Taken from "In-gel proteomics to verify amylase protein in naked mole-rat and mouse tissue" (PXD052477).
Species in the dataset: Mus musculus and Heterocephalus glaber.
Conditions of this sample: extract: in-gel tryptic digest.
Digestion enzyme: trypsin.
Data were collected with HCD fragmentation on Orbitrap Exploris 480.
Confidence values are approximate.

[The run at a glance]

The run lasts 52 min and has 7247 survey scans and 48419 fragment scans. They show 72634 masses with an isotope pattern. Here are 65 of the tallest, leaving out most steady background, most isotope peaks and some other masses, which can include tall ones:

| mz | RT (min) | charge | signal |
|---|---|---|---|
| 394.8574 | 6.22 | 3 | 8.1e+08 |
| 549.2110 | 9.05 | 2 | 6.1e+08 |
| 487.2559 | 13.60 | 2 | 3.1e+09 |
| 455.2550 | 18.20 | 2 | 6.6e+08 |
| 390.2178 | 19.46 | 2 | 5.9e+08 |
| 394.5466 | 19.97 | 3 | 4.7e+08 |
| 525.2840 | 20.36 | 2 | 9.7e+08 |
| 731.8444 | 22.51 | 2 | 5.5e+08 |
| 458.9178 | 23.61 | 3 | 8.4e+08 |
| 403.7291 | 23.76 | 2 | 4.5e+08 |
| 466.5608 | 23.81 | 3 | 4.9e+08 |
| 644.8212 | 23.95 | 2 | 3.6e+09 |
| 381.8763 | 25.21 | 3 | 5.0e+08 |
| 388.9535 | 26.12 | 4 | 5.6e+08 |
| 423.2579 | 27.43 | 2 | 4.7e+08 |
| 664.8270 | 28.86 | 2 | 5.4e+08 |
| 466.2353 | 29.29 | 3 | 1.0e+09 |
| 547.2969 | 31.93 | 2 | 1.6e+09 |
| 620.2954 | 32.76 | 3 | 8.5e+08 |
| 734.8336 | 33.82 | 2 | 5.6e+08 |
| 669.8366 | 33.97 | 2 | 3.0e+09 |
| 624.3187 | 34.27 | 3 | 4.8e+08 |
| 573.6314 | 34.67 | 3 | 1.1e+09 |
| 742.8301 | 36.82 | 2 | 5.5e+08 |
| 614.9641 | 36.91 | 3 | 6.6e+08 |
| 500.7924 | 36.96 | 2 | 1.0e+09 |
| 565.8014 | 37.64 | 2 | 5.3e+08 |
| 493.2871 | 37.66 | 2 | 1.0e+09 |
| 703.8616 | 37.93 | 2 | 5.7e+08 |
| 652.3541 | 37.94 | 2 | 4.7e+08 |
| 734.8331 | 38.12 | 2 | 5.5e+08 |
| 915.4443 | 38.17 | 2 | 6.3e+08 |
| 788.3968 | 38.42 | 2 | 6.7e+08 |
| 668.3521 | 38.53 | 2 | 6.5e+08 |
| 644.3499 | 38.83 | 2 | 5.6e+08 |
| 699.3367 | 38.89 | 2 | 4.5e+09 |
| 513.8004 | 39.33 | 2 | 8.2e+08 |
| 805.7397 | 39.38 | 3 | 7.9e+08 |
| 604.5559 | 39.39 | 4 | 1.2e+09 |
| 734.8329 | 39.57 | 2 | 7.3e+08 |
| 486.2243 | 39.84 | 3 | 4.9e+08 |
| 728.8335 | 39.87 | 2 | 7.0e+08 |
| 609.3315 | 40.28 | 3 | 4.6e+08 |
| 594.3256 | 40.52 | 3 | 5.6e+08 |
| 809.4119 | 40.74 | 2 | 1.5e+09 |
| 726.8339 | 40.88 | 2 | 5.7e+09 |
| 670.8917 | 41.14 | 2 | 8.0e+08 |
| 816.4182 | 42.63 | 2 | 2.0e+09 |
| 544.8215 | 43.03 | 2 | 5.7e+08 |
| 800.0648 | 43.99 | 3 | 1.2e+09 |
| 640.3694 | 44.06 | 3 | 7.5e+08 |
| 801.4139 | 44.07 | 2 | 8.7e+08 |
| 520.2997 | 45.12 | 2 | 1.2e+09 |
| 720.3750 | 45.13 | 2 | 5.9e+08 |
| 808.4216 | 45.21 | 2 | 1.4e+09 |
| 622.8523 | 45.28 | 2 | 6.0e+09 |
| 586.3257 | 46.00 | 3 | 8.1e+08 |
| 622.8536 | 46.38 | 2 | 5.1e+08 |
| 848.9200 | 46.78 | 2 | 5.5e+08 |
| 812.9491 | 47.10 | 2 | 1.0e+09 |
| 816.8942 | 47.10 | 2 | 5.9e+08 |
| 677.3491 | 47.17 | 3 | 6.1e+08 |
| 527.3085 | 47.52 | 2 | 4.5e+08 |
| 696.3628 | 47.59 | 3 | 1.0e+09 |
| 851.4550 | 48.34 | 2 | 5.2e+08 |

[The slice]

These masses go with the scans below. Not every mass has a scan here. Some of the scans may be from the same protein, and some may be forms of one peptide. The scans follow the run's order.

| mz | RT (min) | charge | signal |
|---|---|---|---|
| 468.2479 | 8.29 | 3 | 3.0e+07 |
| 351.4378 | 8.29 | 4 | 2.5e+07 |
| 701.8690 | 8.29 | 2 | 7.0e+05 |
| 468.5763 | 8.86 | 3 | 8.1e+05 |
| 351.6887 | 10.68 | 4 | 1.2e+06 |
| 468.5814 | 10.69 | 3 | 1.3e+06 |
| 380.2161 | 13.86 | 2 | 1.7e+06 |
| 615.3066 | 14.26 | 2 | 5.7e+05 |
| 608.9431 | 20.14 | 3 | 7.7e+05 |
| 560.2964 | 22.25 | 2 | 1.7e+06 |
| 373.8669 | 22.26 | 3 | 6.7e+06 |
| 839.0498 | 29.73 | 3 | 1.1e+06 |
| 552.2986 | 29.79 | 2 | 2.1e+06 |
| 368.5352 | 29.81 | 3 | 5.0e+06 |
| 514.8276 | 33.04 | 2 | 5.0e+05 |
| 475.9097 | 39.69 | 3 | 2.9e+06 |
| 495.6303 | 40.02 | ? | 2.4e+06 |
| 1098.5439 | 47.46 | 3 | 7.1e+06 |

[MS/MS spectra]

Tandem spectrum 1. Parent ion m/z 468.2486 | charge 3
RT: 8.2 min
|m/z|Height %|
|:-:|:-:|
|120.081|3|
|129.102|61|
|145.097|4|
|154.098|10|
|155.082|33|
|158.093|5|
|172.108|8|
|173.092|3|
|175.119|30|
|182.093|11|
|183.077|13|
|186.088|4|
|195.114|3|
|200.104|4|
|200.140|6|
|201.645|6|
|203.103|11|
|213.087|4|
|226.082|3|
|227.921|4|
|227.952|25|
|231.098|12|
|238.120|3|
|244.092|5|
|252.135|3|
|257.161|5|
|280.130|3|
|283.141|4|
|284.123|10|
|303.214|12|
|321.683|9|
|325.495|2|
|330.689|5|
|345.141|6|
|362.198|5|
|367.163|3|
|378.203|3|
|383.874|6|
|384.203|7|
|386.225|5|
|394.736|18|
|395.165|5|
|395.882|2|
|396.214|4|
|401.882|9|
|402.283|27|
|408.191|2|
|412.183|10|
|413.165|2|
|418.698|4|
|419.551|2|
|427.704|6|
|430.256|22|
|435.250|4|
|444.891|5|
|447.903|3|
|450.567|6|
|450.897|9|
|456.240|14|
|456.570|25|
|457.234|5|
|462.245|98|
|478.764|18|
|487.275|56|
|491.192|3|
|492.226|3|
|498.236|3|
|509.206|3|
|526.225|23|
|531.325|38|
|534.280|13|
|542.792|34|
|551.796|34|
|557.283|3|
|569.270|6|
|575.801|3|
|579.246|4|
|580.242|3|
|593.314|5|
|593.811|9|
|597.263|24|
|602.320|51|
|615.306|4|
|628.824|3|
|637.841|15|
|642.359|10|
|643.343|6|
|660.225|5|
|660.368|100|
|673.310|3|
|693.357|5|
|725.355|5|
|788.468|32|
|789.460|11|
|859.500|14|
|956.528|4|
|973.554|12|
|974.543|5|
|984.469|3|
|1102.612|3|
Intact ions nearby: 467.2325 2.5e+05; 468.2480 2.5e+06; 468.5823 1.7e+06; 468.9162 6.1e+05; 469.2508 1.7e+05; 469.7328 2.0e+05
Interpreted peaks: internal-AT-CO 145.097, internal-AT-H2O 155.082, y1-NH3 158.093, a2 172.108, internal-AT 173.092, y1 175.119, b2-H2O 182.093, b2-NH3 183.077, internal-NA 186.088, b2 200.104, internal-AK 200.140, y3²⁺ 201.645, internal-TE-CO 203.103, internal-TE-H2O 213.087, internal-EN-H2O 226.082, internal-TE 231.098, internal-EN 244.092, y4-H2O²⁺ 257.161, b3-H2O 283.141, b3-NH3 284.123, y2 303.214, y5-H2O²⁺ 321.683, y5²⁺ 330.689, internal-TEN 345.141, y6-NH3²⁺ 386.225, y6²⁺ 394.736, y10³⁺ 401.882, y3 402.283, b4-H2O 412.183, b4-NH3 413.165, b8-H2O²⁺ 427.704, y7²⁺ 430.256, p-H2O³⁺ 462.245, y8-NH3²⁺ 478.764, y8²⁺ 487.275, b9-H2O²⁺ 492.226, b5-H2O 526.225, y4 531.325, y9-H2O²⁺ 542.792, y9²⁺ 551.796, y10-H2O²⁺ 593.314, y10-NH3²⁺ 593.811, b6-H2O 597.263, y10²⁺ 602.320, y11²⁺ 637.841, y5-H2O 642.359, y5-NH3 643.343, y5 660.368, b7-H2O 725.355, y6 788.468, y7 859.500, y8-NH3 956.528, y8 973.554
Best hit: QATENAKEEVKR (prob. 0.99)
From: Elongation factor 1-gamma (Eef1g, Q9D8N0, Mus musculus)

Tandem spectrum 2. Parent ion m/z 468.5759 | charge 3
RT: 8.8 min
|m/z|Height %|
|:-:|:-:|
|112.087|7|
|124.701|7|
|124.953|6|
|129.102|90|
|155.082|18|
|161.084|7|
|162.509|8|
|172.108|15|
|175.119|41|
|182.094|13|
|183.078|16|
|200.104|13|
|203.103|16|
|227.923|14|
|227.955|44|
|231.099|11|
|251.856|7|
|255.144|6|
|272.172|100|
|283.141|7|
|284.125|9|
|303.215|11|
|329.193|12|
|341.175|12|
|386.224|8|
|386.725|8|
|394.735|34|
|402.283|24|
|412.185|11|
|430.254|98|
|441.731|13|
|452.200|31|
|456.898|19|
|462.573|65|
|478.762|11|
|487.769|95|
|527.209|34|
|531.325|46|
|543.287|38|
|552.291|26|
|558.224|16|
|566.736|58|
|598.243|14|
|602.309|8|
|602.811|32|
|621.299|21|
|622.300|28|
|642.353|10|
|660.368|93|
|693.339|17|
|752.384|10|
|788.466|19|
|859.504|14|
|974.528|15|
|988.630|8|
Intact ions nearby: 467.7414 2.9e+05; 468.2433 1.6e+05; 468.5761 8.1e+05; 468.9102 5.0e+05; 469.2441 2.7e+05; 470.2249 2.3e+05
Against scan 1, this peptide measures about 0.98 Da heavier. Recurring here: scan 1's y2, y3, y4, y5, y6, y6²⁺, y7 and y7²⁺. Shifted by that mass, divided by the ion's charge: that scan's y8 to 974.528, y8²⁺ to 487.769, y9²⁺ to 552.291, y10²⁺ to 602.811.
Interpreted peaks: imm(R-NH3) 112.087, a2 172.108, y1 175.119, b2-H2O 182.094, b2-NH3 183.078, b2 200.104, internal-TE-CO 203.103, internal-TE 231.099, b3-H2O 283.141, b3-NH3 284.125, y2 303.215, y6-NH3²⁺ 386.224, y6²⁺ 394.735, y3 402.283, b4-H2O 412.185, y7²⁺ 430.254, p-H2O³⁺ 462.573, y8-H2O²⁺ 478.762, y8²⁺ 487.769, b5-H2O 527.209, y4 531.325, y9-H2O²⁺ 543.287, y9²⁺ 552.291, b6-H2O 598.243, y10²⁺ 602.811, y5-H2O 642.353, y5 660.368, y6 788.466, y7 859.504, y8 974.528
Best hit: QATEN[+0.9840]AKEEVKR (prob. 0.99)
From: Elongation factor 1-gamma (Eef1g, Q9D8N0, Mus musculus)

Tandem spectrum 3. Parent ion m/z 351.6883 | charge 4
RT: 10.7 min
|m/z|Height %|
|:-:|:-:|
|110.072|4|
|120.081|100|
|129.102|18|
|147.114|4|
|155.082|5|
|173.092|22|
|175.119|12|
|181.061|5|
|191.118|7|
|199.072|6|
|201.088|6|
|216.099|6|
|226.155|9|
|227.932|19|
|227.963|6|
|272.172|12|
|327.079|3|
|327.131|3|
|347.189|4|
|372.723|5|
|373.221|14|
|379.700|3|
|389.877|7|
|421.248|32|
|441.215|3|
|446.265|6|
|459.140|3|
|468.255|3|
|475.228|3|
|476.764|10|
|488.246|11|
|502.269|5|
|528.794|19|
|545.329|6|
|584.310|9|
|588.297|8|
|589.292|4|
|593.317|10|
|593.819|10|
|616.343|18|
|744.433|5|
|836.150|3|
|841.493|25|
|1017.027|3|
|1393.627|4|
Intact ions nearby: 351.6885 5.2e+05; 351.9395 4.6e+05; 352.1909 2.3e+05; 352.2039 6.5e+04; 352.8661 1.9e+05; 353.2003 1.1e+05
Interpreted peaks: imm(F) 120.081, internal-AE-CO 173.092, y1 175.119, a2 191.118, internal-AE 201.088, internal-SQ 216.099, internal-PK 226.155, y2 272.172, p-H2O⁴⁺ 347.189, y6²⁺ 372.723, y3 373.221, y7²⁺ 421.248, y8-NH3²⁺ 476.764, y4 488.246, y9²⁺ 528.794, y10-H2O²⁺ 584.310, y10²⁺ 593.317, y10²⁺+i 593.819, y5 616.343, y6 744.433, y7 841.493
Best hit: FAESQPKKDTPR (prob. 0.99)
From: Elongation factor 1-gamma (Eef1g, Q9D8N0, Mus musculus)

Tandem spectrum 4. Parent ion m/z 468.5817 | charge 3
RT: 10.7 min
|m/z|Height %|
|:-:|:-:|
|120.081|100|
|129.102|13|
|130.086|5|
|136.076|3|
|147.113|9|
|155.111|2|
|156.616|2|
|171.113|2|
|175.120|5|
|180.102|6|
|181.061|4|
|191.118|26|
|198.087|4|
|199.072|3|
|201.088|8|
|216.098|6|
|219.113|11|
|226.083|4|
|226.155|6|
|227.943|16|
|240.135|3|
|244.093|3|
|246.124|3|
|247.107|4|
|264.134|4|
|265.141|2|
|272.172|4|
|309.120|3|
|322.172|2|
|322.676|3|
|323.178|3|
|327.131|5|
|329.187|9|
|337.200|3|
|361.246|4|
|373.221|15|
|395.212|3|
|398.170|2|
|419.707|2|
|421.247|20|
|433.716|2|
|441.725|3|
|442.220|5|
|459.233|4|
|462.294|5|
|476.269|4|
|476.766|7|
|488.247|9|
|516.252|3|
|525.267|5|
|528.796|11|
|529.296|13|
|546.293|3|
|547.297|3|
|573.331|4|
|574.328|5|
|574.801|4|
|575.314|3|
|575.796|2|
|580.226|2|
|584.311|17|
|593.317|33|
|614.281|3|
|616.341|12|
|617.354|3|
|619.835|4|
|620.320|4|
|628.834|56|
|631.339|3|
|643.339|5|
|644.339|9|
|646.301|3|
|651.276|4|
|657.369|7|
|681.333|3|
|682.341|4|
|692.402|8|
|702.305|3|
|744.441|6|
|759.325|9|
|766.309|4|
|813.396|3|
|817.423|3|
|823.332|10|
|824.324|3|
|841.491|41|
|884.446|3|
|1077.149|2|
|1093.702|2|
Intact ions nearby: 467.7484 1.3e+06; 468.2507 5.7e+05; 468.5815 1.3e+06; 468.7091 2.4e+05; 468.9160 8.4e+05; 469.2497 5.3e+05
Same neutral mass as scan 3, in a different charge state and at about the same time. The peaks in common include that scan's y3, y4, y5, y6, y7, y7²⁺, y9²⁺ and y10²⁺.
Interpreted peaks: imm(F) 120.081, y1 175.120, a2 191.118, internal-SQ-H2O 198.087, internal-AE 201.088, internal-SQ 216.098, b2 219.113, internal-PK 226.155, y2 272.172, y3 373.221, y7²⁺ 421.247, y8-H2O²⁺ 476.269, y8-NH3²⁺ 476.766, y4 488.247, y9²⁺ 528.796, y9²⁺+i 529.296, y10-H2O²⁺ 584.311, y10²⁺ 593.317, y5 616.341, y11-H2O²⁺ 619.835, y11-NH3²⁺ 620.320, y11²⁺ 628.834, y6 744.441, y7 841.491
Best hit: FAESQPKKDTPR (prob. 0.99)
From: Elongation factor 1-gamma (Eef1g, Q9D8N0, Mus musculus)

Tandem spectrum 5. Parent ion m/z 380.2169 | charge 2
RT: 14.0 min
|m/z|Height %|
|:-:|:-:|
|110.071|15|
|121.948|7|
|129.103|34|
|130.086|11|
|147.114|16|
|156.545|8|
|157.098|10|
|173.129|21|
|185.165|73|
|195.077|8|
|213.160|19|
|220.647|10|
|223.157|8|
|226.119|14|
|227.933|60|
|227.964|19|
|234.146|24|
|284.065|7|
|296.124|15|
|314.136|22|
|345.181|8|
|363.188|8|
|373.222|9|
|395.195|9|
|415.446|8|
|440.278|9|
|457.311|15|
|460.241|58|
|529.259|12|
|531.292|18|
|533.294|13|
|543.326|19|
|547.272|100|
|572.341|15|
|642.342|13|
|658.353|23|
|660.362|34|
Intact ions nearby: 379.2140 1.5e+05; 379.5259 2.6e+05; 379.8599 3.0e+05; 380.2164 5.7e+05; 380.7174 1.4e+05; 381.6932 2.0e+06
Interpreted peaks: y1-H2O 129.103, y1-NH3 130.086, y1 147.114, a2 185.165, b2 213.160, y2 234.146, internal-SPE-H2O 296.124, internal-SPE 314.136, y3-H2O 345.181, y3 363.188, y4 460.241, y5-H2O 529.259, y5 547.272, y6-H2O 642.342, y6 660.362
Best hit: VLSPESK (prob. 0.99)
From: 3-phosphoinositide-dependent protein kinase 1 (Pdpk1, Q9Z2A0, Mus musculus)

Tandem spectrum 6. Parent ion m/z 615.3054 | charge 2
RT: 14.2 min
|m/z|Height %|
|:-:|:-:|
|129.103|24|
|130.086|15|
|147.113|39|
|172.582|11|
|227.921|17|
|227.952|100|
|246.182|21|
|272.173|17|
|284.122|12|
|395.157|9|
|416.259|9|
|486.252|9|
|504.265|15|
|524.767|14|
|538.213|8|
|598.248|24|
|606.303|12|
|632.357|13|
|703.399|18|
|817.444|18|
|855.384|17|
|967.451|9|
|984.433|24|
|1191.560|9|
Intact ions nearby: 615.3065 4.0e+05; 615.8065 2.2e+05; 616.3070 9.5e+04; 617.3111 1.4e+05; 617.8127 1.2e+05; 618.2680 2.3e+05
Interpreted peaks: y1-H2O 129.103, y1-NH3 130.086, y1 147.113, y2 246.182, b3 284.122, b4-H2O 395.157, y4-H2O 486.252, y4 504.265, b6 598.248, p-H2O²⁺ 606.303, y5 632.357, y6 703.399, y7 817.444, b8 855.384, b9 984.433
Best hit: [-17.0265]-QATENAKEEVK (prob. 0.99)
From: Elongation factor 1-gamma (Eef1g, Q9D8N0, Mus musculus)

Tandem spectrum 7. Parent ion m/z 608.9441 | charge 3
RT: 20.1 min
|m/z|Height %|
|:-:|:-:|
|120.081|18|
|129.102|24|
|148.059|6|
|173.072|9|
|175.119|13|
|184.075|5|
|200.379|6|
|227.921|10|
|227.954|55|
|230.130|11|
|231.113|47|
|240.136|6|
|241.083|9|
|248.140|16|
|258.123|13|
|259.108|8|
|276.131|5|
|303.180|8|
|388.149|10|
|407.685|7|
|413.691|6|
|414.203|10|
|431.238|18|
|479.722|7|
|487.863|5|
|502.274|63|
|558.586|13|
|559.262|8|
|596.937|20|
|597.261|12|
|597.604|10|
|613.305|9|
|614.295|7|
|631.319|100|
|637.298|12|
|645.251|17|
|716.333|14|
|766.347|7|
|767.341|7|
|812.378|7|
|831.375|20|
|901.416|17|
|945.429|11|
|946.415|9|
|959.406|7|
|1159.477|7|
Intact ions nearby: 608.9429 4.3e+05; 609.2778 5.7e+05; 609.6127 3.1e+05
Interpreted peaks: -
Best hit: no confident match

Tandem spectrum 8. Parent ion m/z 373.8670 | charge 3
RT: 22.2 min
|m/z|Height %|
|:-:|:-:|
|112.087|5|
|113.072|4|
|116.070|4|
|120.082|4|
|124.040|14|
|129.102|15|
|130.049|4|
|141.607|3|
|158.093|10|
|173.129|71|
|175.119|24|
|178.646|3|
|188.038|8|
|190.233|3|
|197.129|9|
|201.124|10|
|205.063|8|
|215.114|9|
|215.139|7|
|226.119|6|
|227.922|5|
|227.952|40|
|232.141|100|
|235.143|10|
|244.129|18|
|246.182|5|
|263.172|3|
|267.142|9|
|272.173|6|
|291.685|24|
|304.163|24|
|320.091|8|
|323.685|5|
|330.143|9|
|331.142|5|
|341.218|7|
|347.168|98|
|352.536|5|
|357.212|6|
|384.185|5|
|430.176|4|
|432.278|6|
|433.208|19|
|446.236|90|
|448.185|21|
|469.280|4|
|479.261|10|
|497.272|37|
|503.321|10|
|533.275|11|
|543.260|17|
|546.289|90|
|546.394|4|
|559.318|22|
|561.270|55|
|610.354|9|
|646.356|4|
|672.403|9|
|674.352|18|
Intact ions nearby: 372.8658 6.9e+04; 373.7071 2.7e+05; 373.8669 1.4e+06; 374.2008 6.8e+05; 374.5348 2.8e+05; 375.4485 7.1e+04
Interpreted peaks: imm(R-NH3) 112.087, y1-NH3 158.093, y1 175.119, b2 205.063, y2-NH3 215.114, y2 232.141, internal-DK 244.129, b3 320.091, y3-NH3 330.143, y3 347.168, p-CH4SO³⁺ 352.536, internal-DKL 357.212, b4-CH4SO 384.185, b4-H2O 430.176, y4 446.236, b4 448.185, b5-CH4SO 497.272, a5 533.275, b5-H2O 543.260, y5 559.318, b5 561.270, b6-CH4SO 610.354, a6 646.356, y6 672.403, b6 674.352
Best hit: GM[+15.9949]DKLIVDGR (prob. 0.99)
From: T-complex protein 1 subunit eta (Cct7, P80313, Mus musculus)

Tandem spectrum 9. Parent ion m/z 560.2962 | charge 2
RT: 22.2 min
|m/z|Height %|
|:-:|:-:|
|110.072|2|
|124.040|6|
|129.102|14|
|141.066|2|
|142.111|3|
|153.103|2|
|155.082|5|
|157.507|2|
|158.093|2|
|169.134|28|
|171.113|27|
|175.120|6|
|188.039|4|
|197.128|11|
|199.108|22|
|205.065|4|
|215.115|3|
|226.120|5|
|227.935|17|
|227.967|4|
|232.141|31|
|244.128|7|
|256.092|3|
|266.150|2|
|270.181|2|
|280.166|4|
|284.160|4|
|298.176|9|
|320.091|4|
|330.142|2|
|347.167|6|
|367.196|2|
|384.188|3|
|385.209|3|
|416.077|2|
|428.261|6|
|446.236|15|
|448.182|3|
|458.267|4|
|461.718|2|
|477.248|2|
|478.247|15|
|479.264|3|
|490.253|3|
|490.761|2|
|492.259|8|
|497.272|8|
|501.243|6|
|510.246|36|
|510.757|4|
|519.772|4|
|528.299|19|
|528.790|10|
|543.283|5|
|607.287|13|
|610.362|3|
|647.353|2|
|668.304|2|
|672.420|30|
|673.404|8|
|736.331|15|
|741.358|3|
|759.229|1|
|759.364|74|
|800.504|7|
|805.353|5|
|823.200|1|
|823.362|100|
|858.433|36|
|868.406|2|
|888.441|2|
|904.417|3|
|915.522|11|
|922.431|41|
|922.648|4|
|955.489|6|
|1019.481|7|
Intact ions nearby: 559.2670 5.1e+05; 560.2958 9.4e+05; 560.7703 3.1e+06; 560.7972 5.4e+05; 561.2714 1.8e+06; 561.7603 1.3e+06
The same neutral mass as scan 8, in a different charge state and at about the same time. The peaks in common include that scan's b2, b3, b4, y1, y2, y3 and y4.
Interpreted peaks: b2-CH4SO 141.066, y1-NH3 158.093, y1 175.120, b2 205.065, y2-NH3 215.115, y2 232.141, b3-CH4SO 256.092, y5²⁺ 280.166, b3 320.091, y3-NH3 330.142, y3 347.167, b4-CH4SO 384.188, y4 446.236, b4 448.182, y8²⁺ 458.267, b5-CH4SO 497.272, p-CH4SO²⁺ 528.299, y7 800.504, b8 888.441, y8 915.522
Best hit: GM[+15.9949]DKLIVDGR (prob. 0.90)
From: T-complex protein 1 subunit eta (Cct7, P80313, Mus musculus)
Looks chimeric with: TPVSEDM[+15.9949]LGR/2 at m/z 560.77, with b2 199.108, b3 298.176, b4 385.209, y4 492.259, y5 607.287, y6 736.331, y7 823.362, y8 922.431, y9 1019.481

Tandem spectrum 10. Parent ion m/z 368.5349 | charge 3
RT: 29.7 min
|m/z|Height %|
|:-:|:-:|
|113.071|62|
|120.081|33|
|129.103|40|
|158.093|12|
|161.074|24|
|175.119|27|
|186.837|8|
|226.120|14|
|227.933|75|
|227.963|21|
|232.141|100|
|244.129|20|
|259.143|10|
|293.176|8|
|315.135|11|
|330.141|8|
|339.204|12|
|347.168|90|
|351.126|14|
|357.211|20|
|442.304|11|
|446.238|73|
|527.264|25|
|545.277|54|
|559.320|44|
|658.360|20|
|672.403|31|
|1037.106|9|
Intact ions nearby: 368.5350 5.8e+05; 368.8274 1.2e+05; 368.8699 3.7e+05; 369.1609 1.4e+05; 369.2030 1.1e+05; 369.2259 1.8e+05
Compared with scan 9, this peptide measures about 15.99 Da lighter. Recurring here: scan 9's y1, y2, y3 and y4.
Interpreted peaks: y1-NH3 158.093, a2 161.074, y1 175.119, y2 232.141, internal-DK 244.129, y3-NH3 330.141, y3 347.168, internal-DKL 357.211, y4 446.238, b5-H2O 527.264, b5 545.277, y5 559.320, b6 658.360, y6 672.403
Best hit: GMDKLIVDGR (prob. 0.99)
From: T-complex protein 1 subunit eta (Cct7, P80313, Mus musculus)

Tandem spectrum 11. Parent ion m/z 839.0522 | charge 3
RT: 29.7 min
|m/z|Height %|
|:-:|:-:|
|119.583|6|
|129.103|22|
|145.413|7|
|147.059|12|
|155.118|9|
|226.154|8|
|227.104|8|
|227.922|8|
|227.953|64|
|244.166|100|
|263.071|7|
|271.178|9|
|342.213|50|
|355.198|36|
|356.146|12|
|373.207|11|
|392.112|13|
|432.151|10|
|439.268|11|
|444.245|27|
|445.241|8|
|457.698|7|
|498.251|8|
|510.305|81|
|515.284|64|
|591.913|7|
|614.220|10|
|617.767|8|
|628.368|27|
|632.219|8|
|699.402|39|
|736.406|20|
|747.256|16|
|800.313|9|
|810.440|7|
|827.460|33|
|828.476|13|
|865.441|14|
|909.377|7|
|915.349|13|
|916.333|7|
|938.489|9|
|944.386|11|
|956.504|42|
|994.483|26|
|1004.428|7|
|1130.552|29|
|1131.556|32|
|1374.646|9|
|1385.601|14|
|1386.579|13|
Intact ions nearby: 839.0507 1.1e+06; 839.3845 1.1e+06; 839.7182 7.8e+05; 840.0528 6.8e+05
Interpreted peaks: y1-H2O 129.103, y2-H2O 226.154, internal-PE 227.104, y2 244.166, internal-M[+15.9949]D 263.071, b3 271.178, b4 342.213, y3-H2O 355.198, internal-PEE 356.146, y3 373.207, internal-EM[+15.9949]D 392.112, b5 439.268, y4 444.245, y5-NH3 498.251, b6 510.305, y5 515.284, y6 628.368, internal-PEEEM[+15.9949] 632.219, y7 699.402, b8 736.406, y8-NH3 810.440, y8 827.460, b9 865.441, y9-H2O 938.489, b17²⁺ 944.386, y9 956.504, b10 994.483, y10 1130.552, y10+i 1131.556, b13 1385.601
Best hit: KAAAPAPEEEM[+15.9949]DEC[+71.0371]EQALAAEPK (prob. 0.90)
From: Elongation factor 1-gamma (Eef1g, Q9D8N0, Mus musculus)

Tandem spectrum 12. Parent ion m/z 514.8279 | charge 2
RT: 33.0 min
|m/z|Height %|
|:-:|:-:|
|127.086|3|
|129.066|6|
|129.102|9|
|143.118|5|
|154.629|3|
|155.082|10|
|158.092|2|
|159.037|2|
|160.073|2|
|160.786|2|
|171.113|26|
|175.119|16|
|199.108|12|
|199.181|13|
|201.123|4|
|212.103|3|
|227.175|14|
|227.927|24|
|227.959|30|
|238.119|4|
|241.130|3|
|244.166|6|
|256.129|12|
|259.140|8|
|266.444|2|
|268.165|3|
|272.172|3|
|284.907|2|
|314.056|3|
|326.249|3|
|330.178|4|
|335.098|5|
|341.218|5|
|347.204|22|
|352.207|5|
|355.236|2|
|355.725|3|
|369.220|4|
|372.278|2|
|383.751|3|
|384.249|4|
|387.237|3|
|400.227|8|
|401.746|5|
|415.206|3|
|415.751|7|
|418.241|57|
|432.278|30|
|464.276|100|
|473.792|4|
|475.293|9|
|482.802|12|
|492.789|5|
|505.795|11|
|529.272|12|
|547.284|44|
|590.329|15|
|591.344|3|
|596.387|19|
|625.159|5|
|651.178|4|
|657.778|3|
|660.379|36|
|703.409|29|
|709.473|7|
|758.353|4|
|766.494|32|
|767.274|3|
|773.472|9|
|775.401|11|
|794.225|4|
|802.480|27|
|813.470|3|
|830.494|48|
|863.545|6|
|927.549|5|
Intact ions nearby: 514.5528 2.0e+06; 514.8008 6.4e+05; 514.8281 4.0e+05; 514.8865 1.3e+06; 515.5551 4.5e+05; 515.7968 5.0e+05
Interpreted peaks: y1-NH3 158.092, y1 175.119, a2 199.181, b2 227.175, b3 326.249, y6²⁺ 352.207, y3-NH3 387.237, y7²⁺ 401.746, y4 475.293, y5 590.329, y6 703.409, y7 802.480
Best hit: LLVLDATKR (prob. 0.98)
From: 3-phosphoinositide-dependent protein kinase 1 (Pdpk1, Q9Z2A0, Mus musculus)

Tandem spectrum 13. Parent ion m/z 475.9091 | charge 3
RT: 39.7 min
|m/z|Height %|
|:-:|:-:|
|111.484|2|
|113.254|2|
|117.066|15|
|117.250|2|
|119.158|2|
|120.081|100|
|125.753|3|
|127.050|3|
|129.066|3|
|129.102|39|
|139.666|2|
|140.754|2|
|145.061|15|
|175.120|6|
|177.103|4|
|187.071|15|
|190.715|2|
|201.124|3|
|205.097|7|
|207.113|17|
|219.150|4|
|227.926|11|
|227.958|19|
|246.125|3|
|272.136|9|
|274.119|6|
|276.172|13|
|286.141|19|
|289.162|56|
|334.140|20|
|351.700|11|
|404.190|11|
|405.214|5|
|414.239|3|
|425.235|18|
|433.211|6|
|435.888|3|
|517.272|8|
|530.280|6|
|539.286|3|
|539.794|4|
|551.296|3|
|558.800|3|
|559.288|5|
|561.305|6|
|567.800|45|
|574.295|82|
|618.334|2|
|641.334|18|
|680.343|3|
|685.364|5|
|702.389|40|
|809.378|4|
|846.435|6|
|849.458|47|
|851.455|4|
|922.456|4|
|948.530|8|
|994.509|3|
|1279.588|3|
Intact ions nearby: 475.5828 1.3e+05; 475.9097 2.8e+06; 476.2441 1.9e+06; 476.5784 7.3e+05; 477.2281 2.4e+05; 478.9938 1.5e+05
Interpreted peaks: a2 117.066, imm(F) 120.081, b2-H2O 127.050, b2 145.061, y1 175.120, internal-FG-CO 177.103, internal-GE 187.071, internal-FG 205.097, y2-NH3 272.136, b3-H2O 274.119, internal-FK 276.172, internal-GEV 286.141, y2 289.162, internal-FGE 334.140, y6²⁺ 351.700, y3 404.190, y7²⁺ 425.235, internal-FGEV 433.211, y4 517.272, y9-H2O²⁺ 530.280, y9²⁺ 539.286, y10-H2O²⁺ 558.800, y10-NH3²⁺ 559.288, y10²⁺ 567.800, y5 574.295, y11²⁺ 641.334, y6-NH3 685.364, y6 702.389, y7 849.458, y8 948.530
Best hit: GSFGEVFKGIDNR (prob. 0.99)
From: Serine/threonine-protein kinase 24 (Stk24, Q99KH8, Mus musculus) (or a close relative)

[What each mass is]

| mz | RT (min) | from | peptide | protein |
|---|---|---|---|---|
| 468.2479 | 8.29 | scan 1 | QATENAKEEVKR | Eef1g |
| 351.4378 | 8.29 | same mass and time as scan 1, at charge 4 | QATENAKEEVKR | Eef1g |
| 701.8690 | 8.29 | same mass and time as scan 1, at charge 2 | QATENAKEEVKR | Eef1g |
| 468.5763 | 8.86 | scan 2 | QATEN[+0.9840]AKEEVKR | Eef1g |
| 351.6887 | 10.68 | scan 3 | FAESQPKKDTPR | Eef1g |
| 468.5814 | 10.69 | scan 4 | FAESQPKKDTPR | Eef1g |
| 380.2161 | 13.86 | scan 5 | VLSPESK | Pdpk1 |
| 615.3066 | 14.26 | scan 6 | [-17.0265]-QATENAKEEVK | Eef1g |
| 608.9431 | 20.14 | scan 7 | no label | - |
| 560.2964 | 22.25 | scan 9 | GM[+15.9949]DKLIVDGR | Cct7 |
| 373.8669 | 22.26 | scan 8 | GM[+15.9949]DKLIVDGR | Cct7 |
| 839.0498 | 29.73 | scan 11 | KAAAPAPEEEM[+15.9949]DEC[+71.0371]EQALAAEPK | Eef1g |
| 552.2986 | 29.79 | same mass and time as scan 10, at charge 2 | GMDKLIVDGR | Cct7 |
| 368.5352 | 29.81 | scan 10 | GMDKLIVDGR | Cct7 |
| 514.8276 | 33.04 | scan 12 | LLVLDATKR | Pdpk1 |
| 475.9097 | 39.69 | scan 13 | GSFGEVFKGIDNR | Stk24 (or a close relative) |
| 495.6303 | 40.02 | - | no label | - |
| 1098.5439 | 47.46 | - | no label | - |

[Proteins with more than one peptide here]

- Scans 1, 2, 3, 4, 6 and 11: 4 peptides of Elongation factor 1-gamma (Eef1g, Q9D8N0, Mus musculus). These scans cover residues 126-137, 221-232 and 253-275 of its 437 residues.
- Scans 5 and 12: 2 peptides of 3-phosphoinositide-dependent protein kinase 1 (Pdpk1, Q9Z2A0, Mus musculus). These scans cover residues 232-238 and 319-327 of its 559 residues.